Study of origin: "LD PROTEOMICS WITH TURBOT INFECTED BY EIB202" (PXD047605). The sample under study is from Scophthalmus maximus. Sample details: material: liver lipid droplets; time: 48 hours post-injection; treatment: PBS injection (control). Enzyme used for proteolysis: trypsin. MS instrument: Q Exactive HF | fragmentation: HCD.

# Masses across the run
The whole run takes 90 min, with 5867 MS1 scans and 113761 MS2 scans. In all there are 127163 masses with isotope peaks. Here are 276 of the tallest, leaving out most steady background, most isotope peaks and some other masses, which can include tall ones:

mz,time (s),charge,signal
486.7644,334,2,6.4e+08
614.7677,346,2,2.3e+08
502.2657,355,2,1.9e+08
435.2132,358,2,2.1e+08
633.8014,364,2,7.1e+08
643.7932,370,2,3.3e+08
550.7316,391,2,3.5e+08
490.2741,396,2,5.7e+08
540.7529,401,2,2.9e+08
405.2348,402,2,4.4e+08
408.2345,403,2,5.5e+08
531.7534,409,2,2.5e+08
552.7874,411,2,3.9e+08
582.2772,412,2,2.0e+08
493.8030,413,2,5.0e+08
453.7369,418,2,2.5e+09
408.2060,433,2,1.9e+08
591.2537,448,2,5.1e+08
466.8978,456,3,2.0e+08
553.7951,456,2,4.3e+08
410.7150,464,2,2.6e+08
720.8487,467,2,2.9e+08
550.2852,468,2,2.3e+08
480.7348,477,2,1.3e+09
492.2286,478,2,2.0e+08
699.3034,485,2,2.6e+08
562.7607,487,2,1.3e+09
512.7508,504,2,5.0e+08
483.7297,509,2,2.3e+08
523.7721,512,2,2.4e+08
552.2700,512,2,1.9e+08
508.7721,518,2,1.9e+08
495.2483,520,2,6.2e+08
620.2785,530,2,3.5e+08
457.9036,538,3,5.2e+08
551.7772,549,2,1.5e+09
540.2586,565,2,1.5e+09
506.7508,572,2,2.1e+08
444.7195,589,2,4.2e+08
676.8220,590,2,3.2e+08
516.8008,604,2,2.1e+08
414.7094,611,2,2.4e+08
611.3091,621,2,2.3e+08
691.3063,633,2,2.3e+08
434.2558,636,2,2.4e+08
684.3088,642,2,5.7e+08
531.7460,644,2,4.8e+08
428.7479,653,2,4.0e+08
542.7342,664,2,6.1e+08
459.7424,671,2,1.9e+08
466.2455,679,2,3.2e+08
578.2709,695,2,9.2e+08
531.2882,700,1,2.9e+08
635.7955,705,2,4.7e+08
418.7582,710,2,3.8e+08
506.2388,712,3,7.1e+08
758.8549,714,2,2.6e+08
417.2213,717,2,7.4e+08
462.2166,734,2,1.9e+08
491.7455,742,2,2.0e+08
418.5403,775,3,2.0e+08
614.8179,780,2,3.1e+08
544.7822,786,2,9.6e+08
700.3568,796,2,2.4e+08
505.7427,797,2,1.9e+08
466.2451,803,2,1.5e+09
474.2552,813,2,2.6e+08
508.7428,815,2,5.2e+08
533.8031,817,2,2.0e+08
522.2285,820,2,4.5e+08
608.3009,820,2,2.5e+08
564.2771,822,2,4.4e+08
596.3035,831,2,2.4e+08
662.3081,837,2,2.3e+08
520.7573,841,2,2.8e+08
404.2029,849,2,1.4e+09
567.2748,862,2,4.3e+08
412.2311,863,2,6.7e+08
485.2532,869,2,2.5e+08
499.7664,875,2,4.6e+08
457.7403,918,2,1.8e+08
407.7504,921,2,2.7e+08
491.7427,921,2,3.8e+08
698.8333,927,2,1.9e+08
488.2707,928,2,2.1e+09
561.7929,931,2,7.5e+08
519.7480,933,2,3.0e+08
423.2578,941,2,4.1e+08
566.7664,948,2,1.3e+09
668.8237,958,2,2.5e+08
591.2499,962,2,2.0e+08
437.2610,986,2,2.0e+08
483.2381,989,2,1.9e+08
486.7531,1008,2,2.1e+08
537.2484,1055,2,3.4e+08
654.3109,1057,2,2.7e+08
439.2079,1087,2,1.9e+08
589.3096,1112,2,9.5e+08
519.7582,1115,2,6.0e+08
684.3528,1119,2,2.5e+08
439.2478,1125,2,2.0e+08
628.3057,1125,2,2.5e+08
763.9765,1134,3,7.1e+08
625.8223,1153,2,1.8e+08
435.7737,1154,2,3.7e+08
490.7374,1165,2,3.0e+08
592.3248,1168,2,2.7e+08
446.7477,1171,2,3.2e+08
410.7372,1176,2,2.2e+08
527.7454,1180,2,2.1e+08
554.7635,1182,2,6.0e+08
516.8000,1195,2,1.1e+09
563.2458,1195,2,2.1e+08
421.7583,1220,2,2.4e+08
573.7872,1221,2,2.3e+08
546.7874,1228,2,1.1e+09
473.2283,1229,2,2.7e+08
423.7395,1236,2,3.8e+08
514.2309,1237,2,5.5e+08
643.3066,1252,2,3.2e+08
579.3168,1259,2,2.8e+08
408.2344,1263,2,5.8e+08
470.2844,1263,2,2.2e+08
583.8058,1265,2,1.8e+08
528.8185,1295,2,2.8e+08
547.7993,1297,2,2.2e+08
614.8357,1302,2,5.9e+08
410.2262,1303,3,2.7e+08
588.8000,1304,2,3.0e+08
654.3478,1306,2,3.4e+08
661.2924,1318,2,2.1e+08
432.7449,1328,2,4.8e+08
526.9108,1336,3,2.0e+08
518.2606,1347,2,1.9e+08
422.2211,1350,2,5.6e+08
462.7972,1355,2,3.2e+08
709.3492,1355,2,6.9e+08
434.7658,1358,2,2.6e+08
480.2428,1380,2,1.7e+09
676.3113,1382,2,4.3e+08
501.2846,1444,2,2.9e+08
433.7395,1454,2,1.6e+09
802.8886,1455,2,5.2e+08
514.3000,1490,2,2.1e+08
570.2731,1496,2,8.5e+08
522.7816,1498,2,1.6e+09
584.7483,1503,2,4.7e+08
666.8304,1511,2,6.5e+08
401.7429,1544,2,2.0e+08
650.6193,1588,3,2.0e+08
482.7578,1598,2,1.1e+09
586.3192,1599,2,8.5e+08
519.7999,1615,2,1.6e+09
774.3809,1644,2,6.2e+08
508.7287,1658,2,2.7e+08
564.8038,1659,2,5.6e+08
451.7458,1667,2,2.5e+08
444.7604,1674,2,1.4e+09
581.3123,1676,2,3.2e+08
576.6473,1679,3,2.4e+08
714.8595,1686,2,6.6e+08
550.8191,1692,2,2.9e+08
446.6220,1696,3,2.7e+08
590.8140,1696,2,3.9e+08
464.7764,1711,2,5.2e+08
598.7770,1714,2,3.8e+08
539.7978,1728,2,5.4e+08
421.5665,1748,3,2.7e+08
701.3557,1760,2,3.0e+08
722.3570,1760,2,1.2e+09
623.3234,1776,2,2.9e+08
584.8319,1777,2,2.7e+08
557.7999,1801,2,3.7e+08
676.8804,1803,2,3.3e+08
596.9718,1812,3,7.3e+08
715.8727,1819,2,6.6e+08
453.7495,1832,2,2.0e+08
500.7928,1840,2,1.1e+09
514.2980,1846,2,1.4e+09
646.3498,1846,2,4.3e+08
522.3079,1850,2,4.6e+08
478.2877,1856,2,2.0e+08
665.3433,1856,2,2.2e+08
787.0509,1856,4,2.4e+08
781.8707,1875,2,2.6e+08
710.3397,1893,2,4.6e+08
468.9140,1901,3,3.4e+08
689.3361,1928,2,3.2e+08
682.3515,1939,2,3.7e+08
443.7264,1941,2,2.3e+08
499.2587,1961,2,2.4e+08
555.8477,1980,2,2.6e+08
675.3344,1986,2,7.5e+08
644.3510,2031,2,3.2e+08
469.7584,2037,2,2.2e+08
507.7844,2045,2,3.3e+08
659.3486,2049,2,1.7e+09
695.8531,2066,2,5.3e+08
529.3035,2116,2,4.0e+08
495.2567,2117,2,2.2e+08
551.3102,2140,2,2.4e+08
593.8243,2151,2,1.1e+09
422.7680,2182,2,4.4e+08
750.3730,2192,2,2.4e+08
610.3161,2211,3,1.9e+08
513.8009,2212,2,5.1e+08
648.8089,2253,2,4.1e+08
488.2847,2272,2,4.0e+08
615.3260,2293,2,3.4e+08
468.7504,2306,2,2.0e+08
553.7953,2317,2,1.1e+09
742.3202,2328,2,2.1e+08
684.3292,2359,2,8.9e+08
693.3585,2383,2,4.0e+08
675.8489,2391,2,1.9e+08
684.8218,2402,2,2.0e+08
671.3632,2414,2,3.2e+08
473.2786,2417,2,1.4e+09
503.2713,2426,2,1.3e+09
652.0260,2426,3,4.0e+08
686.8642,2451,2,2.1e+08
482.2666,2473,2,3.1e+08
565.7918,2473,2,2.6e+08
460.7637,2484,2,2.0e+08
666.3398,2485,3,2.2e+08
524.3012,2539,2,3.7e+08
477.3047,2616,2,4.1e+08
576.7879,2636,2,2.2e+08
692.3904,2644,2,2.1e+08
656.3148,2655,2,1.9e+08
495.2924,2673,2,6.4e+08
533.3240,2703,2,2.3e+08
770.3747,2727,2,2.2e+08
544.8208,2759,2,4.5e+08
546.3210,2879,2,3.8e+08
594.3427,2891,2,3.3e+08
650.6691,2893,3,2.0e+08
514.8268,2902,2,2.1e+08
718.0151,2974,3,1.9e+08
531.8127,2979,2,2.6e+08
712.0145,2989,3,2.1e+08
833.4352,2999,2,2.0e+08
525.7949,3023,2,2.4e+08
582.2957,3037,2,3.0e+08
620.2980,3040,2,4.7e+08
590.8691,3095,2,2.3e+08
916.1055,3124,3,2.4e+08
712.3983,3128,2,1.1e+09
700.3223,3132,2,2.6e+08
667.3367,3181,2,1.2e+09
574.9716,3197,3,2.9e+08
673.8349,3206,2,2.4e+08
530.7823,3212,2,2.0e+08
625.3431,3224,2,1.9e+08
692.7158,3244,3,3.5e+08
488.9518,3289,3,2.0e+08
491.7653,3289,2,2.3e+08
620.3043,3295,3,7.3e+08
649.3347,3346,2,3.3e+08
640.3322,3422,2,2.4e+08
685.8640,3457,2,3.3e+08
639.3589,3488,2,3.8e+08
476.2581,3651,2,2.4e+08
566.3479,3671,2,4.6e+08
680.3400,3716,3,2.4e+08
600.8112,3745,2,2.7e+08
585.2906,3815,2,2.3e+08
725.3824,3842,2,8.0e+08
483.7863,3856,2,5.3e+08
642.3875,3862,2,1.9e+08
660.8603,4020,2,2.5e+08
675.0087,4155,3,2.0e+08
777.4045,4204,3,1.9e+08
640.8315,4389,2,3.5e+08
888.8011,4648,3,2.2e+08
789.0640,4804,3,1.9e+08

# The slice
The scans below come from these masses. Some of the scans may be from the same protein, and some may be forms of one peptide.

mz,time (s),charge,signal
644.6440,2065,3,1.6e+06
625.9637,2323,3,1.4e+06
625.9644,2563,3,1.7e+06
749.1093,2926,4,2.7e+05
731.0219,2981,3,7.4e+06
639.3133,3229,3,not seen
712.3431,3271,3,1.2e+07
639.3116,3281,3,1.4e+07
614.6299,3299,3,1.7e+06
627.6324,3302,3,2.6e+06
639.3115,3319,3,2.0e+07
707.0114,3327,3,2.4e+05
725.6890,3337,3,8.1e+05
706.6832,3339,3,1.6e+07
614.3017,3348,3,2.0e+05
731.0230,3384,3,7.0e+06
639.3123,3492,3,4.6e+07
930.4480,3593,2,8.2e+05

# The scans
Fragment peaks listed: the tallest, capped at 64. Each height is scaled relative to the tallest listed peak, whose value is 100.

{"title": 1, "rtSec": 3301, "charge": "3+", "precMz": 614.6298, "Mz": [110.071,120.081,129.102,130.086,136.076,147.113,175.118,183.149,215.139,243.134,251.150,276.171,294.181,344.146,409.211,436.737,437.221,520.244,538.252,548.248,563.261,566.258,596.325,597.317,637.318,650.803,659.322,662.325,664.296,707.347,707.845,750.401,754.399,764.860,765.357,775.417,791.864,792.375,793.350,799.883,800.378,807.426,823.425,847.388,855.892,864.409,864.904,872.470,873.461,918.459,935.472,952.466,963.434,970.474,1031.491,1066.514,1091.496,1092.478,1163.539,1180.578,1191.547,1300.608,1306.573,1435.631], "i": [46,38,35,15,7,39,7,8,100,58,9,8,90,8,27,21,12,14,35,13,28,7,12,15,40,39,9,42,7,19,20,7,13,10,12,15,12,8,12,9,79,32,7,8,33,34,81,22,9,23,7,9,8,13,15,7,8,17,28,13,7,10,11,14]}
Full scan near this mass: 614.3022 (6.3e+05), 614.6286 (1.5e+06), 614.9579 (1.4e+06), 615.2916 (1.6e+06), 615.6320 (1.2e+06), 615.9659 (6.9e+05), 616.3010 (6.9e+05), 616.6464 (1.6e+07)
Putative peptide: no reliable match

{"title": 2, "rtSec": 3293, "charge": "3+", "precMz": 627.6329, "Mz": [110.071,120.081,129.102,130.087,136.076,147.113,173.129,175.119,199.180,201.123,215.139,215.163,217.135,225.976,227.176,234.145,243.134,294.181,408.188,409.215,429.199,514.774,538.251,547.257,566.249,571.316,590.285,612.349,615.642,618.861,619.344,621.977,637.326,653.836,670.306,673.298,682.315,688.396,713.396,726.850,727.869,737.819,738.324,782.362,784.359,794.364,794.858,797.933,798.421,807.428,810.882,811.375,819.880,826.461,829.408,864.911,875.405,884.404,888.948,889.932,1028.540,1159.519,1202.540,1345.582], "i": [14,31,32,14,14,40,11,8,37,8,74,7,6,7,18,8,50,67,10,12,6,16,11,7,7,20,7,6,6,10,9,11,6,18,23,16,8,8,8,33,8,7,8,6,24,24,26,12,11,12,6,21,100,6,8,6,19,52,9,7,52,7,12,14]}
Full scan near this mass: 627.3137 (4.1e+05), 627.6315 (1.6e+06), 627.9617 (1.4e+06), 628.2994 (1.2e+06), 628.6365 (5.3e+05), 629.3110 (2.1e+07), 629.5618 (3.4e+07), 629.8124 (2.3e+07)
Putative peptide: no confident match

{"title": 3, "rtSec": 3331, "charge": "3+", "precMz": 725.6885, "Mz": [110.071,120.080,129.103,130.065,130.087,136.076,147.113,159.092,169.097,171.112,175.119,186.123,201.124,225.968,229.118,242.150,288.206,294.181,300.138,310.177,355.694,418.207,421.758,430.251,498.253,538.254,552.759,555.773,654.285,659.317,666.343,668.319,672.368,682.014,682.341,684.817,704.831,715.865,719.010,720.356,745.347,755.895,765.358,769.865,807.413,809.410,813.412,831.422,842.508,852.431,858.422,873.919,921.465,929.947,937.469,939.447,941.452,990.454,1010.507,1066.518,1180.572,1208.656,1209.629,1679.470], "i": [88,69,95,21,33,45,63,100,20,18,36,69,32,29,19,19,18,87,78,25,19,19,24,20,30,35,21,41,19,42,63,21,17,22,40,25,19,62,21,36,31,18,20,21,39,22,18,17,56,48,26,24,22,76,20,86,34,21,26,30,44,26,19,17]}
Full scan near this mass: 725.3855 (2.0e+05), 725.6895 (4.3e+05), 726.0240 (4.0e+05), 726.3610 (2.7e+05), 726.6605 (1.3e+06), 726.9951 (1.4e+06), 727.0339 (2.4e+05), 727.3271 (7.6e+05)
Putative peptide: (+57.02)-MKLEADLHNMQGLVEDFK (45%); else MK(+57.02)LEADLHNMQGLVEDFK (20%); else M(+57.02)KLEADLHNMQGLVEDFK (10%); else other (25%)
Source protein: Keratin 8 (LOC118316376, A0A8D2ZVV4) (or a close relative), if the peptide is right
Interpreted peaks, taking the likeliest candidate:
- 110.071: Imm-H
- 120.080: Imm-F
- 129.103: y1-18
- 130.087: y1-17
- 147.113: y1
- 171.112: int(GL)
- 201.124: int(DL-28)
- 229.118: int(DL)
- 294.181: y2
- 300.138: b2-17
- 430.251: b3
- 498.253: b8(2+)
- 538.254: y4
- 659.317: y11(2+)
- 684.817: b11(2+)
- 704.831: b12-17(2+)
- 715.865: y12(2+)
- 745.347: b6
- 769.865: b13(2+)
- 807.413: y7
- 858.422: b7
- 929.947: y16(2+)
- 941.452: b16(2+)
- 1066.518: y9
- 1180.572: y10

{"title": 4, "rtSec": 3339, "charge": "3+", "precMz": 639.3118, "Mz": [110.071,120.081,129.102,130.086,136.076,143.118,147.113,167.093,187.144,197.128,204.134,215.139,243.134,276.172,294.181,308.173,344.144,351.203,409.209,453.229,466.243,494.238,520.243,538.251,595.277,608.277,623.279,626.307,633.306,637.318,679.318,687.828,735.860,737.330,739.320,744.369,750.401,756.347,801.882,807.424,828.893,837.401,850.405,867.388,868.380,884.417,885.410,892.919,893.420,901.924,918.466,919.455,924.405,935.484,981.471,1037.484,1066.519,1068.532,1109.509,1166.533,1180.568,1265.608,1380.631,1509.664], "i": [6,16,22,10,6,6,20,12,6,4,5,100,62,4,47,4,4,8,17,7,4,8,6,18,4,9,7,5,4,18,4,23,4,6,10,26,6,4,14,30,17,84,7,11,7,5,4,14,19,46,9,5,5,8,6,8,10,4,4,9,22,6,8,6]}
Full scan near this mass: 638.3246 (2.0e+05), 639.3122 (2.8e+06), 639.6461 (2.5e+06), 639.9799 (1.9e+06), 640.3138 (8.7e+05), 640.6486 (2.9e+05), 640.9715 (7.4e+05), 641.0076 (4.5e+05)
Putative peptide: LEADLH(+57.02)NMQGLVEDFK (90%)
Source protein: Keratin 8 (LOC118316376, A0A8D2ZVV4) (or a close relative)
Interpreted peaks:
- 110.071: Imm-H
- 120.081: Imm-F
- 129.102: y1-18
- 130.086: y1-17
- 147.113: y1
- 215.139: a2
- 243.134: b2
- 276.172: y2-18
- 294.181: y2
- 308.173: int(LH(+57.02))
- 344.144: int(VED)
- 409.209: y3
- 494.238: int(ADLH(+57.02))
- 520.243: y4-18
- 538.251: y4
- 633.306: prec-18(3+)
- 637.318: y5
- 679.318: y11-17(2+)
- 687.828: y11(2+)
- 735.860: y12-17(2+)
- 744.369: y12(2+)
- 750.401: y6
- 801.882: y13(2+)
- 807.424: y7
- 828.893: y14-17(2+)
- 837.401: y14(2+)
- 850.405: b7
- 885.410: b15(2+)
- 892.919: y15-18(2+)
- 893.420: y15-18(2+) isotope
- 901.924: y15(2+)
- 935.484: y8
- 1066.519: y9
- 1109.509: b9
- 1166.533: b10
- 1180.568: y10

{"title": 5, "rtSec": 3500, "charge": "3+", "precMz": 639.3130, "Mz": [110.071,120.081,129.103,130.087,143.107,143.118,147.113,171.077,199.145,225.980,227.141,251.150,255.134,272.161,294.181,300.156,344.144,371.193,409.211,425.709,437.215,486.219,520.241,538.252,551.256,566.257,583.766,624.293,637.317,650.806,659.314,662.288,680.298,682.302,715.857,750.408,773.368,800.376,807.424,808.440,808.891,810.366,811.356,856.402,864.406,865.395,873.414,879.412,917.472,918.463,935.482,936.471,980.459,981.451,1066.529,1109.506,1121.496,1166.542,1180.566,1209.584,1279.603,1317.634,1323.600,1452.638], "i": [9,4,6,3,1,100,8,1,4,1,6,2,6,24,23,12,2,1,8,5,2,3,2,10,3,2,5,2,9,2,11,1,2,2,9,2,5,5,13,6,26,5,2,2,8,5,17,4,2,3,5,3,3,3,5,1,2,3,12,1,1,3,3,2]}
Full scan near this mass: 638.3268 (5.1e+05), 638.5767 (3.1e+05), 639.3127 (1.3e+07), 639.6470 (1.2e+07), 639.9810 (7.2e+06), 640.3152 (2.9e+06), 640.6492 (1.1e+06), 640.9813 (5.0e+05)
The same precursor as scan 4, but 3 min later. A modification may sit on another residue here, which would move the fragments between the two sites. Recurring here: scan 4's y3, y4, y5, y6, y7, y8, y9 and y10.
Putative peptide: (+57.02)-LEADLHNMQGLVEDFK (70%); else other (30%)
Source protein: Keratin 8 (LOC118316376, A0A8D2ZVV4) (or a close relative), if the peptide is right
Interpreted peaks:
- 110.071: Imm-H
- 120.081: Imm-F
- 129.103: y1-18
- 130.087: y1-17
- 143.118: a1
- 147.113: y1
- 251.150: int(LH)
- 272.161: a2
- 294.181: y2
- 300.156: b2
- 344.144: int(VED)
- 371.193: b3
- 409.211: y3
- 425.709: b7(2+)
- 437.215: int(ADLH)
- 486.219: b4
- 520.241: y4-18
- 538.252: y4
- 583.766: b10(2+)
- 637.317: y5
- 650.806: y11-17(2+)
- 659.314: y11(2+)
- 715.857: y12(2+)
- 750.408: y6
- 773.368: y13(2+)
- 800.376: y14-17(2+)
- 807.424: y7
- 808.891: y14(2+)
- 864.406: y15-18(2+)
- 873.414: y15(2+)
- 917.472: y8-18
- 918.463: y8-17
- 935.482: y8
- 981.451: b8
- 1066.529: y9
- 1109.506: b9
- 1166.542: b10
- 1180.566: y10
- 1279.603: b11
- 1317.634: y11

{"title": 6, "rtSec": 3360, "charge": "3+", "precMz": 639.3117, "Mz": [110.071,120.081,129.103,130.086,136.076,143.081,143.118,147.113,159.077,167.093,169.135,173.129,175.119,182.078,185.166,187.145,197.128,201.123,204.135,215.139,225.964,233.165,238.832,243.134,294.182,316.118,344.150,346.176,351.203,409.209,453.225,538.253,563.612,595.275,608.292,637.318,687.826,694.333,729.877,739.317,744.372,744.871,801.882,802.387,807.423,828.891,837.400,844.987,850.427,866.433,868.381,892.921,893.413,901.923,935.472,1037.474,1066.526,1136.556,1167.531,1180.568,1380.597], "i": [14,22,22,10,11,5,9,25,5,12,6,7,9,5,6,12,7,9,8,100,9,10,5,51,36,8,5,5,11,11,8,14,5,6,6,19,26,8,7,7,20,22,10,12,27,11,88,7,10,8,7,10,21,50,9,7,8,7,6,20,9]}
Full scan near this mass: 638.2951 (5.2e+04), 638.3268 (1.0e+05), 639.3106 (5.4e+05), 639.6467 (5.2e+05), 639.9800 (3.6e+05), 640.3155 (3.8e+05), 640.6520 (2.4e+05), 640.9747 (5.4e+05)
The same precursor as scan 4 and at about the same time. The peaks in common include that scan's y8, y9, y10, y11(2+), y12(2+), y13(2+), y14(2+) and y15(2+).
Putative peptide: LEADLH(+57.02)NMQGLVEDFK (90%)
Source protein: Keratin 8 (LOC118316376, A0A8D2ZVV4) (or a close relative)
Interpreted peaks:
- 110.071: Imm-H
- 120.081: Imm-F
- 129.103: y1-18
- 130.086: y1-17
- 147.113: y1
- 215.139: a2
- 243.134: b2
- 294.182: y2
- 409.209: y3
- 538.253: y4
- 637.318: y5
- 687.826: y11(2+)
- 744.372: y12(2+)
- 744.871: y12(2+) isotope
- 801.882: y13(2+)
- 802.387: y13(2+) isotope
- 807.423: y7
- 828.891: y14-17(2+)
- 837.400: y14(2+)
- 892.921: y15-18(2+)
- 893.413: y15-17(2+)
- 901.923: y15(2+)
- 935.472: y8
- 1066.526: y9
- 1180.568: y10

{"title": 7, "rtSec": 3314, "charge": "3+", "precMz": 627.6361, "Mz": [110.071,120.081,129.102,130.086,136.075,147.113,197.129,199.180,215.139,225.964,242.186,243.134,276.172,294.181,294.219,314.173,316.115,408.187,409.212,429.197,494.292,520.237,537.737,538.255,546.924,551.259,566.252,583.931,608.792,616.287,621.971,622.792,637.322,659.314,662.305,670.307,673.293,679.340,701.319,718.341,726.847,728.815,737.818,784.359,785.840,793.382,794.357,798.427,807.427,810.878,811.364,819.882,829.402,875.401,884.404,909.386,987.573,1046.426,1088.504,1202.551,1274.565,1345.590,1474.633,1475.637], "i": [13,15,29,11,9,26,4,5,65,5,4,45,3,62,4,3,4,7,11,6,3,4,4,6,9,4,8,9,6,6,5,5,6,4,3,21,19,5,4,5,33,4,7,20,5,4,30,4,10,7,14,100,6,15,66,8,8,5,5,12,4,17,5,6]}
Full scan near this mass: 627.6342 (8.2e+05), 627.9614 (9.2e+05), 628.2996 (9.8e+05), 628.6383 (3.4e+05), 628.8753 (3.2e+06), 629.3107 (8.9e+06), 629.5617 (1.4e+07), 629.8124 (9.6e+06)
Putative peptide: unidentified

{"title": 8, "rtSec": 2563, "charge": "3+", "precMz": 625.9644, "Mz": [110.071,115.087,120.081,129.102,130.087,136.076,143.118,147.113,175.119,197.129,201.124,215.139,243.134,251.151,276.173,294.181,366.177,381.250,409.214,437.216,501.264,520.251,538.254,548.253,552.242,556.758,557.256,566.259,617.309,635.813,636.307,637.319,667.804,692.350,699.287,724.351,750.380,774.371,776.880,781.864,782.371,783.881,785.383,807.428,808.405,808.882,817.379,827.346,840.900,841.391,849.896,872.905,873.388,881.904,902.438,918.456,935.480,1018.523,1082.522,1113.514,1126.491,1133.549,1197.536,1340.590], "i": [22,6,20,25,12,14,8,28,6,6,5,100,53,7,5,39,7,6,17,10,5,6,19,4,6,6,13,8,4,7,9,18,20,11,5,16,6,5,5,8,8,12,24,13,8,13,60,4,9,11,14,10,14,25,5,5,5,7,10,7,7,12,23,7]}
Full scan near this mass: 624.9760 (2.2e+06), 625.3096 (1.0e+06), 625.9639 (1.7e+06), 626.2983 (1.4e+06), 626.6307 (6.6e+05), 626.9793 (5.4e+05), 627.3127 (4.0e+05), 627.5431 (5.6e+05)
Against scan 6, the neutral mass is about 40.04 Da lighter. The peaks in common include scan 6's b2, y1, y2, y3, y4, y5, y7 and y8. Shifted by that mass, divided by the ion's charge: that scan's y11(2+) to 667.804, y12(2+) to 724.351, y13(2+) to 781.864, y14(2+) to 817.379, y15(2+) to 881.904.
Putative peptide: LEADLHN(+0.98)M(+15.99)QGLVEDFK (98%)
Source protein: Keratin 8 (LOC118316376, A0A8D2ZVV4) (or a close relative)
Interpreted peaks:
- 110.071: Imm-H
- 120.081: Imm-F
- 129.102: y1-18
- 130.087: y1-17
- 147.113: y1
- 215.139: a2
- 243.134: b2
- 251.151: int(LH)
- 276.173: y2-18
- 294.181: y2
- 366.177: int(DLH)
- 409.214: y3
- 437.216: int(ADLH)
- 538.254: y4
- 637.319: y5
- 667.804: y11(2+)
- 692.350: y12-64(2+)
- 724.351: y12(2+)
- 781.864: y13(2+)
- 782.371: y13(2+) isotope
- 785.383: y14-64(2+)
- 807.428: y7
- 817.379: y14(2+)
- 872.905: y15-18(2+)
- 873.388: y15-17(2+)
- 881.904: y15(2+)
- 918.456: y8-17
- 935.480: y8
- 1018.523: y9-64
- 1082.522: y9
- 1126.491: b10
- 1133.549: y10-64
- 1197.536: y10

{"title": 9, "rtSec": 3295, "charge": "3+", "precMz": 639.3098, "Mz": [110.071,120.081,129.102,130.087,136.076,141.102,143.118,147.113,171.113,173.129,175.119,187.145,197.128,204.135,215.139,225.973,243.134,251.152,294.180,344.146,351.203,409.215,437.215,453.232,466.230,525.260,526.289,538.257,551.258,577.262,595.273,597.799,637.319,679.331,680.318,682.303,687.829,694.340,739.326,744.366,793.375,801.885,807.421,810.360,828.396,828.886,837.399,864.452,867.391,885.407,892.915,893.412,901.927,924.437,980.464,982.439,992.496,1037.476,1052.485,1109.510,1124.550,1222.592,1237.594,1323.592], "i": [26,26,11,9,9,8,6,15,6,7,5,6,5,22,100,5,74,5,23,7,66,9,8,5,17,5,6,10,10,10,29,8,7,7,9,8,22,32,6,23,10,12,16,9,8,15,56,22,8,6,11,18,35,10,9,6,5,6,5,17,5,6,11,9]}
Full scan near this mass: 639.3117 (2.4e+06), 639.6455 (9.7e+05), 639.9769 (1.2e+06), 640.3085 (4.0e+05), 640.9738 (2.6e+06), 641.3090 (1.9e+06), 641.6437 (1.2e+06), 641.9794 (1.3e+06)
The same precursor as scan 6. A modification may sit on another residue here, which would move the fragments between the two sites. Recurring here: that scan's b2, y1, y2, y11(2+), y12(2+), y13(2+), y14(2+) and y15(2+).
Putative peptide: LEADLHNMQGLVED(+57.02)FK (60%); else LEADLHNMQGLVE(+57.02)DFK (10%); else other (30%)
Source protein: Keratin 8 (LOC118316376, A0A8D2ZVV4) (or a close relative), if the peptide is right
Interpreted peaks, taking the likeliest candidate:
- 110.071: Imm-H
- 120.081: Imm-F
- 129.102: y1-18
- 130.087: y1-17
- 143.118: int(GL-28)
- 147.113: y1
- 171.113: int(GL)
- 215.139: a2
- 243.134: b2
- 251.152: int(LH)
- 294.180: y2
- 437.215: int(ADLH)
- 466.230: y3
- 577.262: y4-18
- 595.273: y4
- 679.331: b6
- 687.829: y11(2+)
- 694.340: y5
- 744.366: y12(2+)
- 793.375: b7
- 801.885: y13(2+)
- 807.421: y6
- 828.396: y14-18(2+)
- 828.886: y14-17(2+)
- 837.399: y14(2+)
- 864.452: y7
- 885.407: b15(2+)
- 892.915: y15-18(2+)
- 893.412: y15-17(2+)
- 901.927: y15(2+)
- 924.437: b8
- 992.496: y8
- 1052.485: b9
- 1109.510: b10
- 1222.592: b11
- 1237.594: y10

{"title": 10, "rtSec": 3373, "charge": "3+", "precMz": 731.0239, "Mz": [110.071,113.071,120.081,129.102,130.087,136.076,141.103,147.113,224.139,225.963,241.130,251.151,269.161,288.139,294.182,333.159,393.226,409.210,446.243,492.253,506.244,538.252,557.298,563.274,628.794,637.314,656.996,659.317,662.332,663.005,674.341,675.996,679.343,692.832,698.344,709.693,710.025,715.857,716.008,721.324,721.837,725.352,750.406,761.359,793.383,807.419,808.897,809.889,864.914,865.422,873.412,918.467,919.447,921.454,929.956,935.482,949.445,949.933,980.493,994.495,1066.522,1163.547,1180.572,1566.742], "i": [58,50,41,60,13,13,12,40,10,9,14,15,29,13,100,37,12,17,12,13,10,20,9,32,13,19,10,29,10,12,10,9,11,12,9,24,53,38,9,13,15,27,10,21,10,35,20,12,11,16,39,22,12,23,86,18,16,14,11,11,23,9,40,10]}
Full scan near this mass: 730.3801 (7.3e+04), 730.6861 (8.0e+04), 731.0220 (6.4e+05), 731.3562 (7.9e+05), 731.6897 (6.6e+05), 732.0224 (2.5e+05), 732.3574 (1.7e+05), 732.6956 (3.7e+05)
Putative peptide: (+57.02)-M(+15.99)KLEADLHNMQGLVEDFK (45%); else M(+15.99)K(+57.02)LEADLHNMQGLVEDFK (30%); else other (25%)
Source protein: Keratin 8 (LOC118316376, A0A8D2ZVV4) (or a close relative), if the peptide is right
Interpreted peaks, taking the likeliest candidate:
- 110.071: Imm-H
- 120.081: Imm-F
- 129.102: y1-18
- 130.087: y1-17
- 147.113: y1
- 251.151: int(LH)
- 269.161: b2-64
- 294.182: y2
- 333.159: b2
- 409.210: y3
- 446.243: b3
- 506.244: b8(2+)
- 538.252: y4
- 563.274: b9(2+)
- 628.794: b10(2+)
- 637.314: y5
- 659.317: y11(2+)
- 663.005: y17(3+)
- 692.832: b11(2+)
- 709.693: prec-64(3+)
- 710.025: prec-64(3+) isotope
- 715.857: y12(2+)
- 721.324: b12(2+)
- 725.352: prec-17(3+)
- 750.406: y6
- 761.359: b6
- 807.419: y7
- 808.897: y14(2+)
- 864.914: y15-17(2+)
- 865.422: y15-17(2+) isotope
- 873.412: y15(2+)
- 918.467: y8-17
- 921.454: y16-17(2+)
- 929.956: y16(2+)
- 935.482: y8
- 949.445: b16(2+)
- 1066.522: y9
- 1163.547: y10-17
- 1180.572: y10

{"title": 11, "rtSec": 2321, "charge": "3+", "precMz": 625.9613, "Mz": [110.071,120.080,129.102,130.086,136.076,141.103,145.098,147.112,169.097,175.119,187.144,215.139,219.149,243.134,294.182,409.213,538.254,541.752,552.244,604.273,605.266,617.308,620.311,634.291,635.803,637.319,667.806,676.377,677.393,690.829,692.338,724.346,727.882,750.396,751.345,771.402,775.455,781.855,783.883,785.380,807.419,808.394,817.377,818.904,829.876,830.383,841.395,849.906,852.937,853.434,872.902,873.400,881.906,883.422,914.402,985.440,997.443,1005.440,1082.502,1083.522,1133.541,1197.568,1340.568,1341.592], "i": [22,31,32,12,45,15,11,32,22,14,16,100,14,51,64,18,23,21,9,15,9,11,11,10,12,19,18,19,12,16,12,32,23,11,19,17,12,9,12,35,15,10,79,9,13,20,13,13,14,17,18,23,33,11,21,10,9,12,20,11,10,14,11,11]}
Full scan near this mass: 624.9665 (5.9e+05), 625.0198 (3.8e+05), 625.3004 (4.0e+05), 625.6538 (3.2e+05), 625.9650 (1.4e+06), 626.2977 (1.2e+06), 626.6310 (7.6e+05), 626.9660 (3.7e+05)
The same precursor as scan 8, but 4 min earlier. The peaks in common include scan 8's y5, y7, y9, y11(2+), y12(2+), y13(2+), y14(2+) and y15(2+).
Putative peptide: LEADLHN(+0.98)M(+15.99)QGLVEDFK (90%); else LEADLHNM(+15.99)Q(+0.98)GLVEDFK (5%)
Source protein: Keratin 8 (LOC118316376, A0A8D2ZVV4) (or a close relative)
Interpreted peaks, taking the likeliest candidate:
- 110.071: Imm-H
- 120.080: Imm-F
- 129.102: y1-18
- 130.086: y1-17
- 147.112: y1
- 215.139: a2
- 243.134: b2
- 294.182: y2
- 409.213: y3
- 538.254: y4
- 541.752: y9(2+)
- 635.803: y11-64(2+)
- 637.319: y5
- 667.806: y11(2+)
- 724.346: y12(2+)
- 750.396: y6
- 781.855: y13(2+)
- 785.380: y14-64(2+)
- 807.419: y7
- 817.377: y14(2+)
- 849.906: y15-64(2+)
- 872.902: y15-18(2+)
- 873.400: y15-17(2+)
- 881.906: y15(2+)
- 1082.502: y9
- 1133.541: y10-64
- 1197.568: y10

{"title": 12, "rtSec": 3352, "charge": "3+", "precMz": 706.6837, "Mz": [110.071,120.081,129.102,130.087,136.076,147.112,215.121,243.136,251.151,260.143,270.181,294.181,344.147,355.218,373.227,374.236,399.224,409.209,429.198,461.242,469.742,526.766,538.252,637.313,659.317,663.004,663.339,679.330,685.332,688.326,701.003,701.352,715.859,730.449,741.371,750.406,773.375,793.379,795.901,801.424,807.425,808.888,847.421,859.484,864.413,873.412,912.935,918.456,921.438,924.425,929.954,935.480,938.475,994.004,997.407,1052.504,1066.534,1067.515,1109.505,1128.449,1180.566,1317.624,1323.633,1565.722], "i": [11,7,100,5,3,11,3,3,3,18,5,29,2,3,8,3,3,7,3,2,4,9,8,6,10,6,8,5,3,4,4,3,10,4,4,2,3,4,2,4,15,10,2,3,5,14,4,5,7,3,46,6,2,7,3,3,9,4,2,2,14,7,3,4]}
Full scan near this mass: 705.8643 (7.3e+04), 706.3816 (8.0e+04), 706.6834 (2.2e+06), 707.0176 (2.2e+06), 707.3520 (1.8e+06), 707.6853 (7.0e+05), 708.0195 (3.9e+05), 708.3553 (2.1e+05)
Relative to scan 4, the neutral mass is about 202.12 Da heavier. Shared peaks include scan 4's y3, y4, y5, y6, y7, y8, y9 and y10.
Putative peptide: MKLEADLHNMQGLVEDFK (99%)
Source protein: Keratin 8 (LOC118316376, A0A8D2ZVV4) (or a close relative)
Interpreted peaks:
- 110.071: Imm-H
- 120.081: Imm-F
- 129.102: y1-18
- 130.087: y1-17
- 147.112: y1
- 243.136: int(LE)
- 251.151: int(LH)
- 260.143: b2
- 270.181: int(GLV)
- 294.181: y2
- 344.147: int(VED)
- 355.218: b3-18
- 373.227: b3
- 399.224: int(GLVE)
- 409.209: y3
- 429.198: int(LEAD)
- 469.742: b8(2+)
- 526.766: b9(2+)
- 538.252: y4
- 637.313: y5
- 659.317: y11(2+)
- 663.004: y17(3+)
- 663.339: y17(3+) isotope
- 688.326: b6
- 701.003: prec-17(3+)
- 715.859: y12(2+)
- 741.371: b13(2+)
- 750.406: y6
- 773.375: y13(2+)
- 801.424: b7
- 807.425: y7
- 808.888: y14(2+)
- 864.413: y15-18(2+)
- 873.412: y15(2+)
- 912.935: b16(2+)
- 918.456: y8-17
- 921.438: b8-17
- 929.954: y16(2+)
- 935.480: y8
- 938.475: b8
- 994.004: y17(2+)
- 1066.534: y9
- 1180.566: y10
- 1317.624: y11

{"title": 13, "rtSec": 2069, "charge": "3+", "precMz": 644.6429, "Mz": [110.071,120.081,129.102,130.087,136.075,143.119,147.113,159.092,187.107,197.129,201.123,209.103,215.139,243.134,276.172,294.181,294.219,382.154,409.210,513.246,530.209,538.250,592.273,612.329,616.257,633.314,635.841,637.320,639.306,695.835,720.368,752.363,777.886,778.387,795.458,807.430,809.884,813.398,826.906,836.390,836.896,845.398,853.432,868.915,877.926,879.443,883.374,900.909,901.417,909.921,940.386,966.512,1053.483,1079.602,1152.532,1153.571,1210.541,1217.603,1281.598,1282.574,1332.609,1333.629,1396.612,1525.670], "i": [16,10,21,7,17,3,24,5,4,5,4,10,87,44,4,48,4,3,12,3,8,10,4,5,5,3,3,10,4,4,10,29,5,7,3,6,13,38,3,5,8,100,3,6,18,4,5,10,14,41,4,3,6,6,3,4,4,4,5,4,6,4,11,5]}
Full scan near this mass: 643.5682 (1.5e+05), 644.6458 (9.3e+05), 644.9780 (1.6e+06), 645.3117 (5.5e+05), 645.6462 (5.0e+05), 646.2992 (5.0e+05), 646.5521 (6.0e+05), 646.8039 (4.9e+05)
Relative to scan 4, the neutral mass is about 15.99 Da heavier. Recurring here: that scan's b2, y1, y2, y3, y4, y5 and y7. Shifted by that mass, divided by the ion's charge: that scan's y11(2+) to 695.835, y12(2+) to 752.363, y13(2+) to 809.884, y14(2+) to 845.398, y15(2+) to 909.921.
Putative peptide: LEADLH(+57.02)NM(+15.99)QGLVEDFK (70%); else other (30%)
Source protein: Keratin 8 (LOC118316376, A0A8D2ZVV4) (or a close relative), if the peptide is right
Interpreted peaks:
- 110.071: Imm-H
- 120.081: Imm-F
- 129.102: y1-18
- 130.087: y1-17
- 147.113: y1
- 215.139: a2
- 243.134: b2
- 276.172: y2-18
- 294.181: y2
- 409.210: y3
- 538.250: y4
- 637.320: y5
- 639.306: b11-18(2+)
- 695.835: y11(2+)
- 720.368: y12-64(2+)
- 752.363: y12(2+)
- 777.886: y13-64(2+)
- 778.387: y13-64(2+) isotope
- 807.430: y7
- 809.884: y13(2+)
- 813.398: y14-64(2+)
- 836.390: y14-18(2+)
- 836.896: y14-17(2+)
- 845.398: y14(2+)
- 877.926: y15-64(2+)
- 900.909: y15-18(2+)
- 901.417: y15-17(2+)
- 909.921: y15(2+)

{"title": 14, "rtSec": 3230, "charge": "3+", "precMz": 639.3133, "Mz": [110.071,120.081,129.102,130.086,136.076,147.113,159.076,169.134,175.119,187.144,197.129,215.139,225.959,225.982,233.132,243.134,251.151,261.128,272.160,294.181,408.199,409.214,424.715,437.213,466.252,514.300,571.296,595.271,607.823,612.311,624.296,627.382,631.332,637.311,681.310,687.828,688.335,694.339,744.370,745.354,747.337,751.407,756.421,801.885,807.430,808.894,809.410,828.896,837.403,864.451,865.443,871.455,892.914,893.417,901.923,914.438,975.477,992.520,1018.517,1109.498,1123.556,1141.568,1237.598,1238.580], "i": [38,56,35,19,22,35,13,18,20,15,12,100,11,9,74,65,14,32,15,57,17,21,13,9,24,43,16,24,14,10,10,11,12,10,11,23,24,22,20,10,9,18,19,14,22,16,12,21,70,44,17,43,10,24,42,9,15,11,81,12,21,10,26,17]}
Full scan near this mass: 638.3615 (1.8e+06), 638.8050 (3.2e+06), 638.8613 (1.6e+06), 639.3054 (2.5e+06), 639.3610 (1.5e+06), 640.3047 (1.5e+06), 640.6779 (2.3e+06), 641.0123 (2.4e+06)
Same precursor as scan 4, but 2 min earlier. A modification may sit on another residue here, which would move the fragments between the two sites. Recurring here: that scan's y1, y2, y3, y11(2+), y12(2+), y13(2+), y14(2+) and y15(2+).
Putative peptide: LEADLHNMQGLVE(+57.02)DFK (85%); else LEADLHNMQGLVED(+57.02)FK (5%)
Source protein: Keratin 8 (LOC118316376, A0A8D2ZVV4) (or a close relative)
Interpreted peaks, taking the likeliest candidate:
- 110.071: Imm-H
- 120.081: Imm-F
- 129.102: y1-18
- 130.086: y1-17
- 147.113: y1
- 215.139: a2
- 243.134: b2
- 251.151: int(LH)
- 294.181: y2
- 409.214: y3
- 437.213: int(ADLH)
- 595.271: y4
- 687.828: y11(2+)
- 688.335: y11(2+) isotope
- 694.339: y5
- 744.370: y12(2+)
- 745.354: b13-18(2+)
- 801.885: y13(2+)
- 807.430: y6
- 828.896: y14-17(2+)
- 837.403: y14(2+)
- 864.451: y7
- 892.914: y15-18(2+)
- 893.417: y15-17(2+)
- 901.923: y15(2+)
- 975.477: y8-17
- 992.520: y8
- 1109.498: b10
- 1123.556: y9
- 1237.598: y10

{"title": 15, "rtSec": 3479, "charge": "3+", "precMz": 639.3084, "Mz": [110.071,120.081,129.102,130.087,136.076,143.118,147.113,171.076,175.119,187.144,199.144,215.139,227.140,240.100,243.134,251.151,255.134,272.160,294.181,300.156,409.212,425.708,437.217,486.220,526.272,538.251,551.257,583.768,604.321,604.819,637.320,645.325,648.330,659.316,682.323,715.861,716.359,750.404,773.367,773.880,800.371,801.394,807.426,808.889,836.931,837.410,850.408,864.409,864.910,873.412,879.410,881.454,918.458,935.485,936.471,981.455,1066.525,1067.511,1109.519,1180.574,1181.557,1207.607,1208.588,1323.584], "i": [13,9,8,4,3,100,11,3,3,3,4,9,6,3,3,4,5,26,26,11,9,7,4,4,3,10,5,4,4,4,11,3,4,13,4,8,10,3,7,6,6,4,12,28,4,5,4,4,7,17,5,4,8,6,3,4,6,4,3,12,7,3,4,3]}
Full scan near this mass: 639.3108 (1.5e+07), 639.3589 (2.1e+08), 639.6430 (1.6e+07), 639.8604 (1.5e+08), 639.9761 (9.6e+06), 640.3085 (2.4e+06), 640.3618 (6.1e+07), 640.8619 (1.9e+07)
The same precursor as scan 6, but 2 min later. A modification may sit on another residue here, which would move the fragments between the two sites. Shared peaks include scan 6's y2, y3, y4, y5, y7, y8, y9 and y10.
Putative peptide: (+57.02)-LEADLHNMQGLVEDFK (80%); else other (20%)
Source protein: Keratin 8 (LOC118316376, A0A8D2ZVV4) (or a close relative), if the peptide is right
Interpreted peaks:
- 110.071: Imm-H
- 120.081: Imm-F
- 129.102: y1-18
- 130.087: y1-17
- 143.118: a1
- 147.113: y1
- 251.151: int(LH)
- 272.160: a2
- 294.181: y2
- 300.156: b2
- 409.212: y3
- 425.708: b7(2+)
- 437.217: int(ADLH)
- 486.220: b4
- 538.251: y4
- 583.768: b10(2+)
- 637.320: y5
- 659.316: y11(2+)
- 715.861: y12(2+)
- 716.359: y12(2+) isotope
- 750.404: y6
- 773.367: y13(2+)
- 800.371: y14-17(2+)
- 807.426: y7
- 808.889: y14(2+)
- 850.408: b7
- 864.409: y15-18(2+)
- 864.910: y15-18(2+) isotope
- 873.412: y15(2+)
- 918.458: y8-17
- 935.485: y8
- 981.455: b8
- 1066.525: y9
- 1180.574: y10

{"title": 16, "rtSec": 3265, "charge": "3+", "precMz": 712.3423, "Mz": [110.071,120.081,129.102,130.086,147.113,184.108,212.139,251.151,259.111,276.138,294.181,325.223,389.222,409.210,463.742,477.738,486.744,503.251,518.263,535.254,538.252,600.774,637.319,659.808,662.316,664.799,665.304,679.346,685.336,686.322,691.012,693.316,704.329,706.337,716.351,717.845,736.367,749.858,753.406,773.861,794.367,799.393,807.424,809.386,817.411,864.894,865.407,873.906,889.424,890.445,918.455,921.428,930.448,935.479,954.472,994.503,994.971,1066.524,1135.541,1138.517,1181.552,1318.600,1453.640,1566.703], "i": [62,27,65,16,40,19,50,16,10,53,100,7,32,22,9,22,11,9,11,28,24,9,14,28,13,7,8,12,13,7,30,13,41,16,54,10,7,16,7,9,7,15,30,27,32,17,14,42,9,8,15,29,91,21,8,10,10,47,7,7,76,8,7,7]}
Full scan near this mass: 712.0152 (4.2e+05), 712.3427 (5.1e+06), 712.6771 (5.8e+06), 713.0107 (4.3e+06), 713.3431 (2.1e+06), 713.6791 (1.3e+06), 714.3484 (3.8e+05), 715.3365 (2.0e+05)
Against scan 8, this peptide measures about 259.13 Da heavier. The peaks in common include scan 8's y1, y2, y3, y4, y5, y7 and y8.
Putative peptide: M(+15.99)KLEADLHN(+0.98)MQGLVEDFK (99%)
Source protein: Keratin 8 (LOC118316376, A0A8D2ZVV4) (or a close relative)
Interpreted peaks:
- 110.071: Imm-H
- 120.081: Imm-F
- 129.102: y1-18
- 130.086: y1-17
- 147.113: y1
- 212.139: b2-64
- 251.151: int(LH)
- 259.111: b2-17
- 276.138: b2
- 294.181: y2
- 325.223: b3-64
- 389.222: b3
- 409.210: y3
- 477.738: b8(2+)
- 518.263: b4
- 535.254: b9(2+)
- 538.252: y4
- 600.774: b10(2+)
- 637.319: y5
- 659.808: y11(2+)
- 664.799: b11(2+)
- 665.304: b11(2+) isotope
- 686.322: b6-18
- 691.012: prec-64(3+)
- 693.316: b12(2+)
- 704.329: b6
- 706.337: prec-18(3+)
- 716.351: y12(2+)
- 749.858: b13(2+)
- 773.861: y13(2+)
- 799.393: b14(2+)
- 807.424: y7
- 809.386: y14(2+)
- 817.411: b7
- 864.894: y15-18(2+)
- 873.906: y15(2+)
- 918.455: y8-17
- 921.428: b16(2+)
- 930.448: y16(2+)
- 935.479: y8
- 954.472: b8
- 994.503: y17(2+)
- 994.971: b17(2+)
- 1066.524: y9
- 1181.552: y10
- 1318.600: y11

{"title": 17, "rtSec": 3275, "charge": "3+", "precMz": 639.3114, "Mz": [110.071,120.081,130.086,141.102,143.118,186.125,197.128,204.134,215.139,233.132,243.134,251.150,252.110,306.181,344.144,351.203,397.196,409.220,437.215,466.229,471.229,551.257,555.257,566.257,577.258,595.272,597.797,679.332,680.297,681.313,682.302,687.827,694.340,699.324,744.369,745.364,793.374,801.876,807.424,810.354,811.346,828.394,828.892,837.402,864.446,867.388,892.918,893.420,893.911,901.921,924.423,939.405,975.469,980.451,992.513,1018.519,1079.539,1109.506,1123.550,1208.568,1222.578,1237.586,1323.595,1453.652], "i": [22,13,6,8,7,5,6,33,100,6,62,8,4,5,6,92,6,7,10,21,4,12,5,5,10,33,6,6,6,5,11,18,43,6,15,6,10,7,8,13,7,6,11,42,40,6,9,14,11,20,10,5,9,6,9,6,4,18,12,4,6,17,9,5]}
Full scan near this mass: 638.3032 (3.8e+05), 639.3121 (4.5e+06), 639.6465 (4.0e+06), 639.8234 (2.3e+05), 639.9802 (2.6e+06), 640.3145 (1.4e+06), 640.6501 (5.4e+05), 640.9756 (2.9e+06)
Putative peptide: unidentified

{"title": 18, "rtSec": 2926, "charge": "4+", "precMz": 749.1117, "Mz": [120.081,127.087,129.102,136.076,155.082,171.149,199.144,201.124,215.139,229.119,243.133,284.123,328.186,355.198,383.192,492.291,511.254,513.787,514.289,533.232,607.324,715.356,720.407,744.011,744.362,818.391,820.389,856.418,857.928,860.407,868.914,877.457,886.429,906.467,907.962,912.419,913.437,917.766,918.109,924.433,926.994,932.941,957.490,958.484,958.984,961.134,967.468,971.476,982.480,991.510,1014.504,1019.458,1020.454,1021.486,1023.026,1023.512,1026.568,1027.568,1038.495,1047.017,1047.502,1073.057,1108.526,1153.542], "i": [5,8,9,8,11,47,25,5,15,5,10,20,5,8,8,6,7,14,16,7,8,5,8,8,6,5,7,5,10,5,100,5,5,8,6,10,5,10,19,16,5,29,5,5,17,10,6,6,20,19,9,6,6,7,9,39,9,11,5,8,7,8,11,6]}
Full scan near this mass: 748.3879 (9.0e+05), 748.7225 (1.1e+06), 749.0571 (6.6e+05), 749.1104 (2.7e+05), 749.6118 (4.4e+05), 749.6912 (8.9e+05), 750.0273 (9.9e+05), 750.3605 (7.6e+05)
Putative peptide: LEADLHNMQGLVEDFKN(+0.98)KYEDEINK (45%); else LEADLHNMQGLVEDFKNKYEDEIN(+0.98)K (15%); else other (40%)
Source protein: Keratin 8 (LOC118316376, A0A8D2ZVV4) (or a close relative), if the peptide is right
Interpreted peaks, taking the likeliest candidate:
- 120.081: Imm-F
- 129.102: y1-18
- 136.076: Imm-Y
- 215.139: a2
- 243.133: b2
- 511.254: y8-17(2+)
- 886.429: y14(2+)
- 912.419: b16-17(2+)
- 917.766: y23(3+)
- 924.433: b8
- 971.476: y16(2+)
- 1021.486: y8-17
- 1038.495: y8
- 1153.542: y9

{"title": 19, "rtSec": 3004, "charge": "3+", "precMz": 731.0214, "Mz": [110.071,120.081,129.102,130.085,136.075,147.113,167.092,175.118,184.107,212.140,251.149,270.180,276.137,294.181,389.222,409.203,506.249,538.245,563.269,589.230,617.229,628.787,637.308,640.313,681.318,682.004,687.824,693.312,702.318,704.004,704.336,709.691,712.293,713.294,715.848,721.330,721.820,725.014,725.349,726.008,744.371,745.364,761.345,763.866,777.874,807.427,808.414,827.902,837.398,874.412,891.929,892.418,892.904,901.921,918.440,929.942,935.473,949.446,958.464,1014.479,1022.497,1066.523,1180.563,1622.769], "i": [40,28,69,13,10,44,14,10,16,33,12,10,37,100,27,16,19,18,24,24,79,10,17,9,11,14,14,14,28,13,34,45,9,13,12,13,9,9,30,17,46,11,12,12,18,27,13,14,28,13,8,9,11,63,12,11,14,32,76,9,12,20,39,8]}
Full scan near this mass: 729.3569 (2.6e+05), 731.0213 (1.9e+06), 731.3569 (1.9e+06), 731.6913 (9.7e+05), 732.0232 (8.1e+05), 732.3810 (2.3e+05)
Relative to scan 16, the neutral mass is about 56.04 Da heavier. The peaks in common include that scan's y1, y2, y3, y4, y5, y7, y8 and y9. Moved by the same mass, divided by the ion's charge: that scan's b9(2+) to 563.269, b10(2+) to 628.787, b12(2+) to 721.330, b13(2+) to 777.874, b16(2+) to 949.446.
Putative peptide: M(+15.99)KLEADLH(+57.02)NMQGLVEDFK (90%)
Source protein: Keratin 8 (LOC118316376, A0A8D2ZVV4) (or a close relative)
Interpreted peaks:
- 110.071: Imm-H
- 120.081: Imm-F
- 129.102: y1-18
- 130.085: y1-17
- 147.113: y1
- 212.140: b2-64
- 270.180: int(GLV)
- 276.137: b2
- 294.181: y2
- 389.222: b3
- 409.203: y3
- 506.249: b8(2+)
- 538.245: y4
- 563.269: b9(2+)
- 628.787: b10(2+)
- 637.308: y5
- 687.824: y11(2+)
- 704.336: b6
- 709.691: prec-64(3+)
- 721.330: b12(2+)
- 725.014: prec-18(3+)
- 725.349: prec-17(3+)
- 744.371: y12(2+)
- 777.874: b13(2+)
- 807.427: y7
- 837.398: y14(2+)
- 891.929: b15(2+)
- 892.904: y15-18(2+)
- 901.921: y15(2+)
- 918.440: y8-17
- 935.473: y8
- 949.446: b16(2+)
- 958.464: y16(2+)
- 1014.479: b17-17(2+)
- 1022.497: y17(2+)
- 1066.523: y9
- 1180.563: y10

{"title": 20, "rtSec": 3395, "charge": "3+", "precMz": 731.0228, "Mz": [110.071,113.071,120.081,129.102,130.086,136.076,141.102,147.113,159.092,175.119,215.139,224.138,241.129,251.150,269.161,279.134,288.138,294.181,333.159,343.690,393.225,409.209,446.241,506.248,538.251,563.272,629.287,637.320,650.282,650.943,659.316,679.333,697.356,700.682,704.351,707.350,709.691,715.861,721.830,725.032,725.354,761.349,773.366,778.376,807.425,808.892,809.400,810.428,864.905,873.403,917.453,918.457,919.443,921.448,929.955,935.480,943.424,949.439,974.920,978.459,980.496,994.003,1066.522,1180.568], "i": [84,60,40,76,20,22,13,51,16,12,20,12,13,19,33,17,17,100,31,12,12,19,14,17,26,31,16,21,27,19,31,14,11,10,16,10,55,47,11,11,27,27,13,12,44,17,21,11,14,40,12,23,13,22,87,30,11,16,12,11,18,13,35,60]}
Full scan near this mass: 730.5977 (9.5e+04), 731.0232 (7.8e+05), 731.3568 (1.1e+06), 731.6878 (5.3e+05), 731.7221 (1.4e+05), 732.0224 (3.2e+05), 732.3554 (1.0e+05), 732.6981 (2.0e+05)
Same precursor as scan 19, but 7 min later. A modification may sit on another residue here, which would move the fragments between the two sites. Recurring here: that scan's y2, y3, y4, y5, y7, y8, y9 and y10.
Putative peptide: (+57.02)-M(+15.99)KLEADLHNMQGLVEDFK (80%); else M(+15.99)K(+57.02)LEADLHNMQGLVEDFK (10%)
Source protein: Keratin 8 (LOC118316376, A0A8D2ZVV4) (or a close relative)
Interpreted peaks, taking the likeliest candidate:
- 110.071: Imm-H
- 120.081: Imm-F
- 129.102: y1-18
- 130.086: y1-17
- 147.113: y1
- 251.150: int(LH)
- 269.161: b2-64
- 294.181: y2
- 333.159: b2
- 409.209: y3
- 446.241: b3
- 506.248: b8(2+)
- 538.251: y4
- 563.272: b9(2+)
- 637.320: y5
- 659.316: y11(2+)
- 697.356: b6-64
- 707.350: y12-17(2+)
- 709.691: prec-64(3+)
- 715.861: y12(2+)
- 725.354: prec-17(3+)
- 761.349: b6
- 773.366: y13(2+)
- 807.425: y7
- 808.892: y14(2+)
- 809.400: y14(2+) isotope
- 864.905: y15-17(2+)
- 873.403: y15(2+)
- 918.457: y8-17
- 921.448: y16-17(2+)
- 929.955: y16(2+)
- 935.480: y8
- 949.439: b16(2+)
- 994.003: y17(2+)
- 1066.522: y9
- 1180.568: y10

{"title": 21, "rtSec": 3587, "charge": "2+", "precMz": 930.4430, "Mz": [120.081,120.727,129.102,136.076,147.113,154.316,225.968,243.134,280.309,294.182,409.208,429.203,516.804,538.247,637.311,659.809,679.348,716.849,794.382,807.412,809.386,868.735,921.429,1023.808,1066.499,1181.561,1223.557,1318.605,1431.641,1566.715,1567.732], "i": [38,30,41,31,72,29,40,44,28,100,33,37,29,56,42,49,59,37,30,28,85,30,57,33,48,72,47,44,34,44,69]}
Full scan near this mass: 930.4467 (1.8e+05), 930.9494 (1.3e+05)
Compared with scan 11, this peptide measures about 15.99 Da lighter. The peaks in common include scan 11's b2, y1, y2, y3, y4, y5 and y7. Shifted by that mass, divided by the ion's charge: that scan's y10 to 1181.561, y11(2+) to 659.809, y14(2+) to 809.386.
Putative peptide: LEADLHN(+0.98)MQGLVEDFK (95%)
Source protein: Keratin 8 (LOC118316376, A0A8D2ZVV4) (or a close relative)
Interpreted peaks:
- 120.081: Imm-F
- 129.102: y1-18
- 147.113: y1
- 243.134: b2
- 294.182: y2
- 409.208: y3
- 429.203: b4
- 538.247: y4
- 637.311: y5
- 659.809: y11(2+)
- 679.348: b6
- 794.382: b7
- 807.412: y7
- 809.386: y14(2+)
- 921.429: prec-18(2+)
- 1181.561: y10
- 1223.557: b11
- 1318.605: y11
- 1566.715: b14
- 1567.732: b14 isotope

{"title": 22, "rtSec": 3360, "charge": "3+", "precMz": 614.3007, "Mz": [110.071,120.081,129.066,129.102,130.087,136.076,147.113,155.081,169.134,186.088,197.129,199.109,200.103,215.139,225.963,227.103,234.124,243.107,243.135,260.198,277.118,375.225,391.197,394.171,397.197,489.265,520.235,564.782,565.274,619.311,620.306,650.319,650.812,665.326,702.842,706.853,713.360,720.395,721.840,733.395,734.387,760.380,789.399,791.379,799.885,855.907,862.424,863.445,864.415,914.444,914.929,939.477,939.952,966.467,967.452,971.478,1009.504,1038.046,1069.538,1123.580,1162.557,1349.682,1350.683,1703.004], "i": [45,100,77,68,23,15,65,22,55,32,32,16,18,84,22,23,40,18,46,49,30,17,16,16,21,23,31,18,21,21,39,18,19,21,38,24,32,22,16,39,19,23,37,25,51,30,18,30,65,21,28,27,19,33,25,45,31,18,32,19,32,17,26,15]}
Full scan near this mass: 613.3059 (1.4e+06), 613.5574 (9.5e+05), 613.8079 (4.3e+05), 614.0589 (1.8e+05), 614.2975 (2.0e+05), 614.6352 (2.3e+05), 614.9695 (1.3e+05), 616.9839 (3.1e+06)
Relative to scan 6, this peptide measures about 75.03 Da lighter. Recurring here: that scan's b2 and y1. Shifted by that mass, divided by the ion's charge: that scan's y11(2+) to 650.319, y12(2+) to 706.853, y14(2+) to 799.885, y15(2+) to 864.415.
Putative peptide: LEADLHNMQGLVED(-18.01)FK (85%); else other (15%)
Source protein: Keratin 8 (LOC118316376, A0A8D2ZVV4) (or a close relative)
Interpreted peaks:
- 110.071: Imm-H
- 120.081: Imm-F
- 129.102: y1-18
- 130.087: y1-17
- 147.113: y1
- 215.139: a2
- 243.135: b2
- 391.197: y3
- 397.197: b7(2+)
- 520.235: y4
- 619.311: y5
- 650.319: y11(2+)
- 706.853: y12(2+)
- 791.379: y14-17(2+)
- 799.885: y14(2+)
- 855.907: y15-17(2+)
- 864.415: y15(2+)
- 1162.557: y10

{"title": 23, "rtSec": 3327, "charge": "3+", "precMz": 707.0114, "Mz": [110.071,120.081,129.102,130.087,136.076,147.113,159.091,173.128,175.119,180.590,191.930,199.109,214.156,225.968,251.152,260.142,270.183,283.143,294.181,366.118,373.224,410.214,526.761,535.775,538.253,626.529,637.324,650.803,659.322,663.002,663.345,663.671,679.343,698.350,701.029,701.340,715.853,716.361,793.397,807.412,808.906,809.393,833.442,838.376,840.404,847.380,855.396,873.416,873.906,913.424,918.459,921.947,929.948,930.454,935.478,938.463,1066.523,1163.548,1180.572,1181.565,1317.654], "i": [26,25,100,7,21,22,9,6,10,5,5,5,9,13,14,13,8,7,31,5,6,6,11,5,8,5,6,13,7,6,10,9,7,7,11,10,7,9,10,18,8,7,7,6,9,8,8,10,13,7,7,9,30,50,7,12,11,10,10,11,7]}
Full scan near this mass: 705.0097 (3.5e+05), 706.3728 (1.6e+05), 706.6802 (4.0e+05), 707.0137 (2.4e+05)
Relative to scan 12, this peptide measures about 0.98 Da heavier. Recurring here: scan 12's b8, y1, y2, y4, y5, y7, y8 and y9. Moved by the same mass, divided by the ion's charge: that scan's b16(2+) to 913.424, y10 to 1181.565, y12(2+) to 716.361, y14(2+) to 809.393, y15(2+) to 873.906.
Putative peptide: MKLEADLHN(+0.98)MQGLVEDFK (50%); else MKLEADLHNMQGLVEDFK selected as M+1 (15%); else other (35%)
Source protein: Keratin 8 (LOC118316376, A0A8D2ZVV4) (or a close relative), if the peptide is right
Interpreted peaks, taking the likeliest candidate:
- 110.071: Imm-H
- 120.081: Imm-F
- 129.102: y1-18
- 130.087: y1-17
- 147.113: y1
- 251.152: int(LH)
- 260.142: b2
- 270.183: int(GLV)
- 294.181: y2
- 373.224: b3
- 538.253: y4
- 637.324: y5
- 650.803: y11-18(2+)
- 701.340: prec-17(3+)
- 716.361: y12(2+)
- 807.412: y7
- 809.393: y14(2+)
- 873.906: y15(2+)
- 913.424: b16(2+)
- 918.459: y8-17
- 921.947: y16-17(2+)
- 930.454: y16(2+)
- 935.478: y8
- 938.463: b8
- 1066.523: y9
- 1163.548: y10-18
- 1181.565: y10

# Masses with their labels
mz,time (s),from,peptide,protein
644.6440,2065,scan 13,LEADLH(+57.02)NM(+15.99)QGLVEDFK (uncertain),"Keratin 8 (A0A8D2ZVV4) (or a close relative), if the peptide is right"
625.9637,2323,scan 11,LEADLHN(+0.98)M(+15.99)QGLVEDFK (site uncertain),Keratin 8 (A0A8D2ZVV4) (or a close relative)
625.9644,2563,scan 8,LEADLHN(+0.98)M(+15.99)QGLVEDFK,Keratin 8 (A0A8D2ZVV4) (or a close relative)
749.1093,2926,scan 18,LEADLHNMQGLVEDFKN(+0.98)KYEDEINK (only a guess),"Keratin 8 (A0A8D2ZVV4) (or a close relative), if the peptide is right"
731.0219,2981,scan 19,M(+15.99)KLEADLH(+57.02)NMQGLVEDFK,Keratin 8 (A0A8D2ZVV4) (or a close relative)
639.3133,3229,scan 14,LEADLHNMQGLVE(+57.02)DFK (site uncertain),Keratin 8 (A0A8D2ZVV4) (or a close relative)
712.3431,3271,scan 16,M(+15.99)KLEADLHN(+0.98)MQGLVEDFK,Keratin 8 (A0A8D2ZVV4) (or a close relative)
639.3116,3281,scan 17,unknown,-
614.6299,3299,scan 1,unknown,-
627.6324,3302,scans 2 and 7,unknown,-
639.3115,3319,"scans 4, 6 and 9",LEADLH(+57.02)NMQGLVEDFK,Keratin 8 (A0A8D2ZVV4) (or a close relative)
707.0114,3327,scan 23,MKLEADLHN(+0.98)MQGLVEDFK (uncertain),"Keratin 8 (A0A8D2ZVV4) (or a close relative), if the peptide is right"
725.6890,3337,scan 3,(+57.02)-MKLEADLHNMQGLVEDFK (only a guess),"Keratin 8 (A0A8D2ZVV4) (or a close relative), if the peptide is right"
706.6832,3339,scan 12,MKLEADLHNMQGLVEDFK,Keratin 8 (A0A8D2ZVV4) (or a close relative)
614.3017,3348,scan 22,LEADLHNMQGLVED(-18.01)FK,Keratin 8 (A0A8D2ZVV4) (or a close relative)
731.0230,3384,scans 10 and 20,(+57.02)-M(+15.99)KLEADLHNMQGLVEDFK (site uncertain),Keratin 8 (A0A8D2ZVV4) (or a close relative)
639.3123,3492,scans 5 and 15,(+57.02)-LEADLHNMQGLVEDFK (uncertain),"Keratin 8 (A0A8D2ZVV4) (or a close relative), if the peptide is right"
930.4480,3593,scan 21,LEADLHN(+0.98)MQGLVEDFK,Keratin 8 (A0A8D2ZVV4) (or a close relative)

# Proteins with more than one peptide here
- Scans 4, 6, 8, 11, 12, 14, 16, 19, 20, 21 and 22: 2 peptides of Keratin 8 (LOC118316376, A0A8D2ZVV4). These scans cover residues 286-303 of its 639 residues. Scans 3, 5, 9, 10, 13, 15, 18 and 23 may belong here too.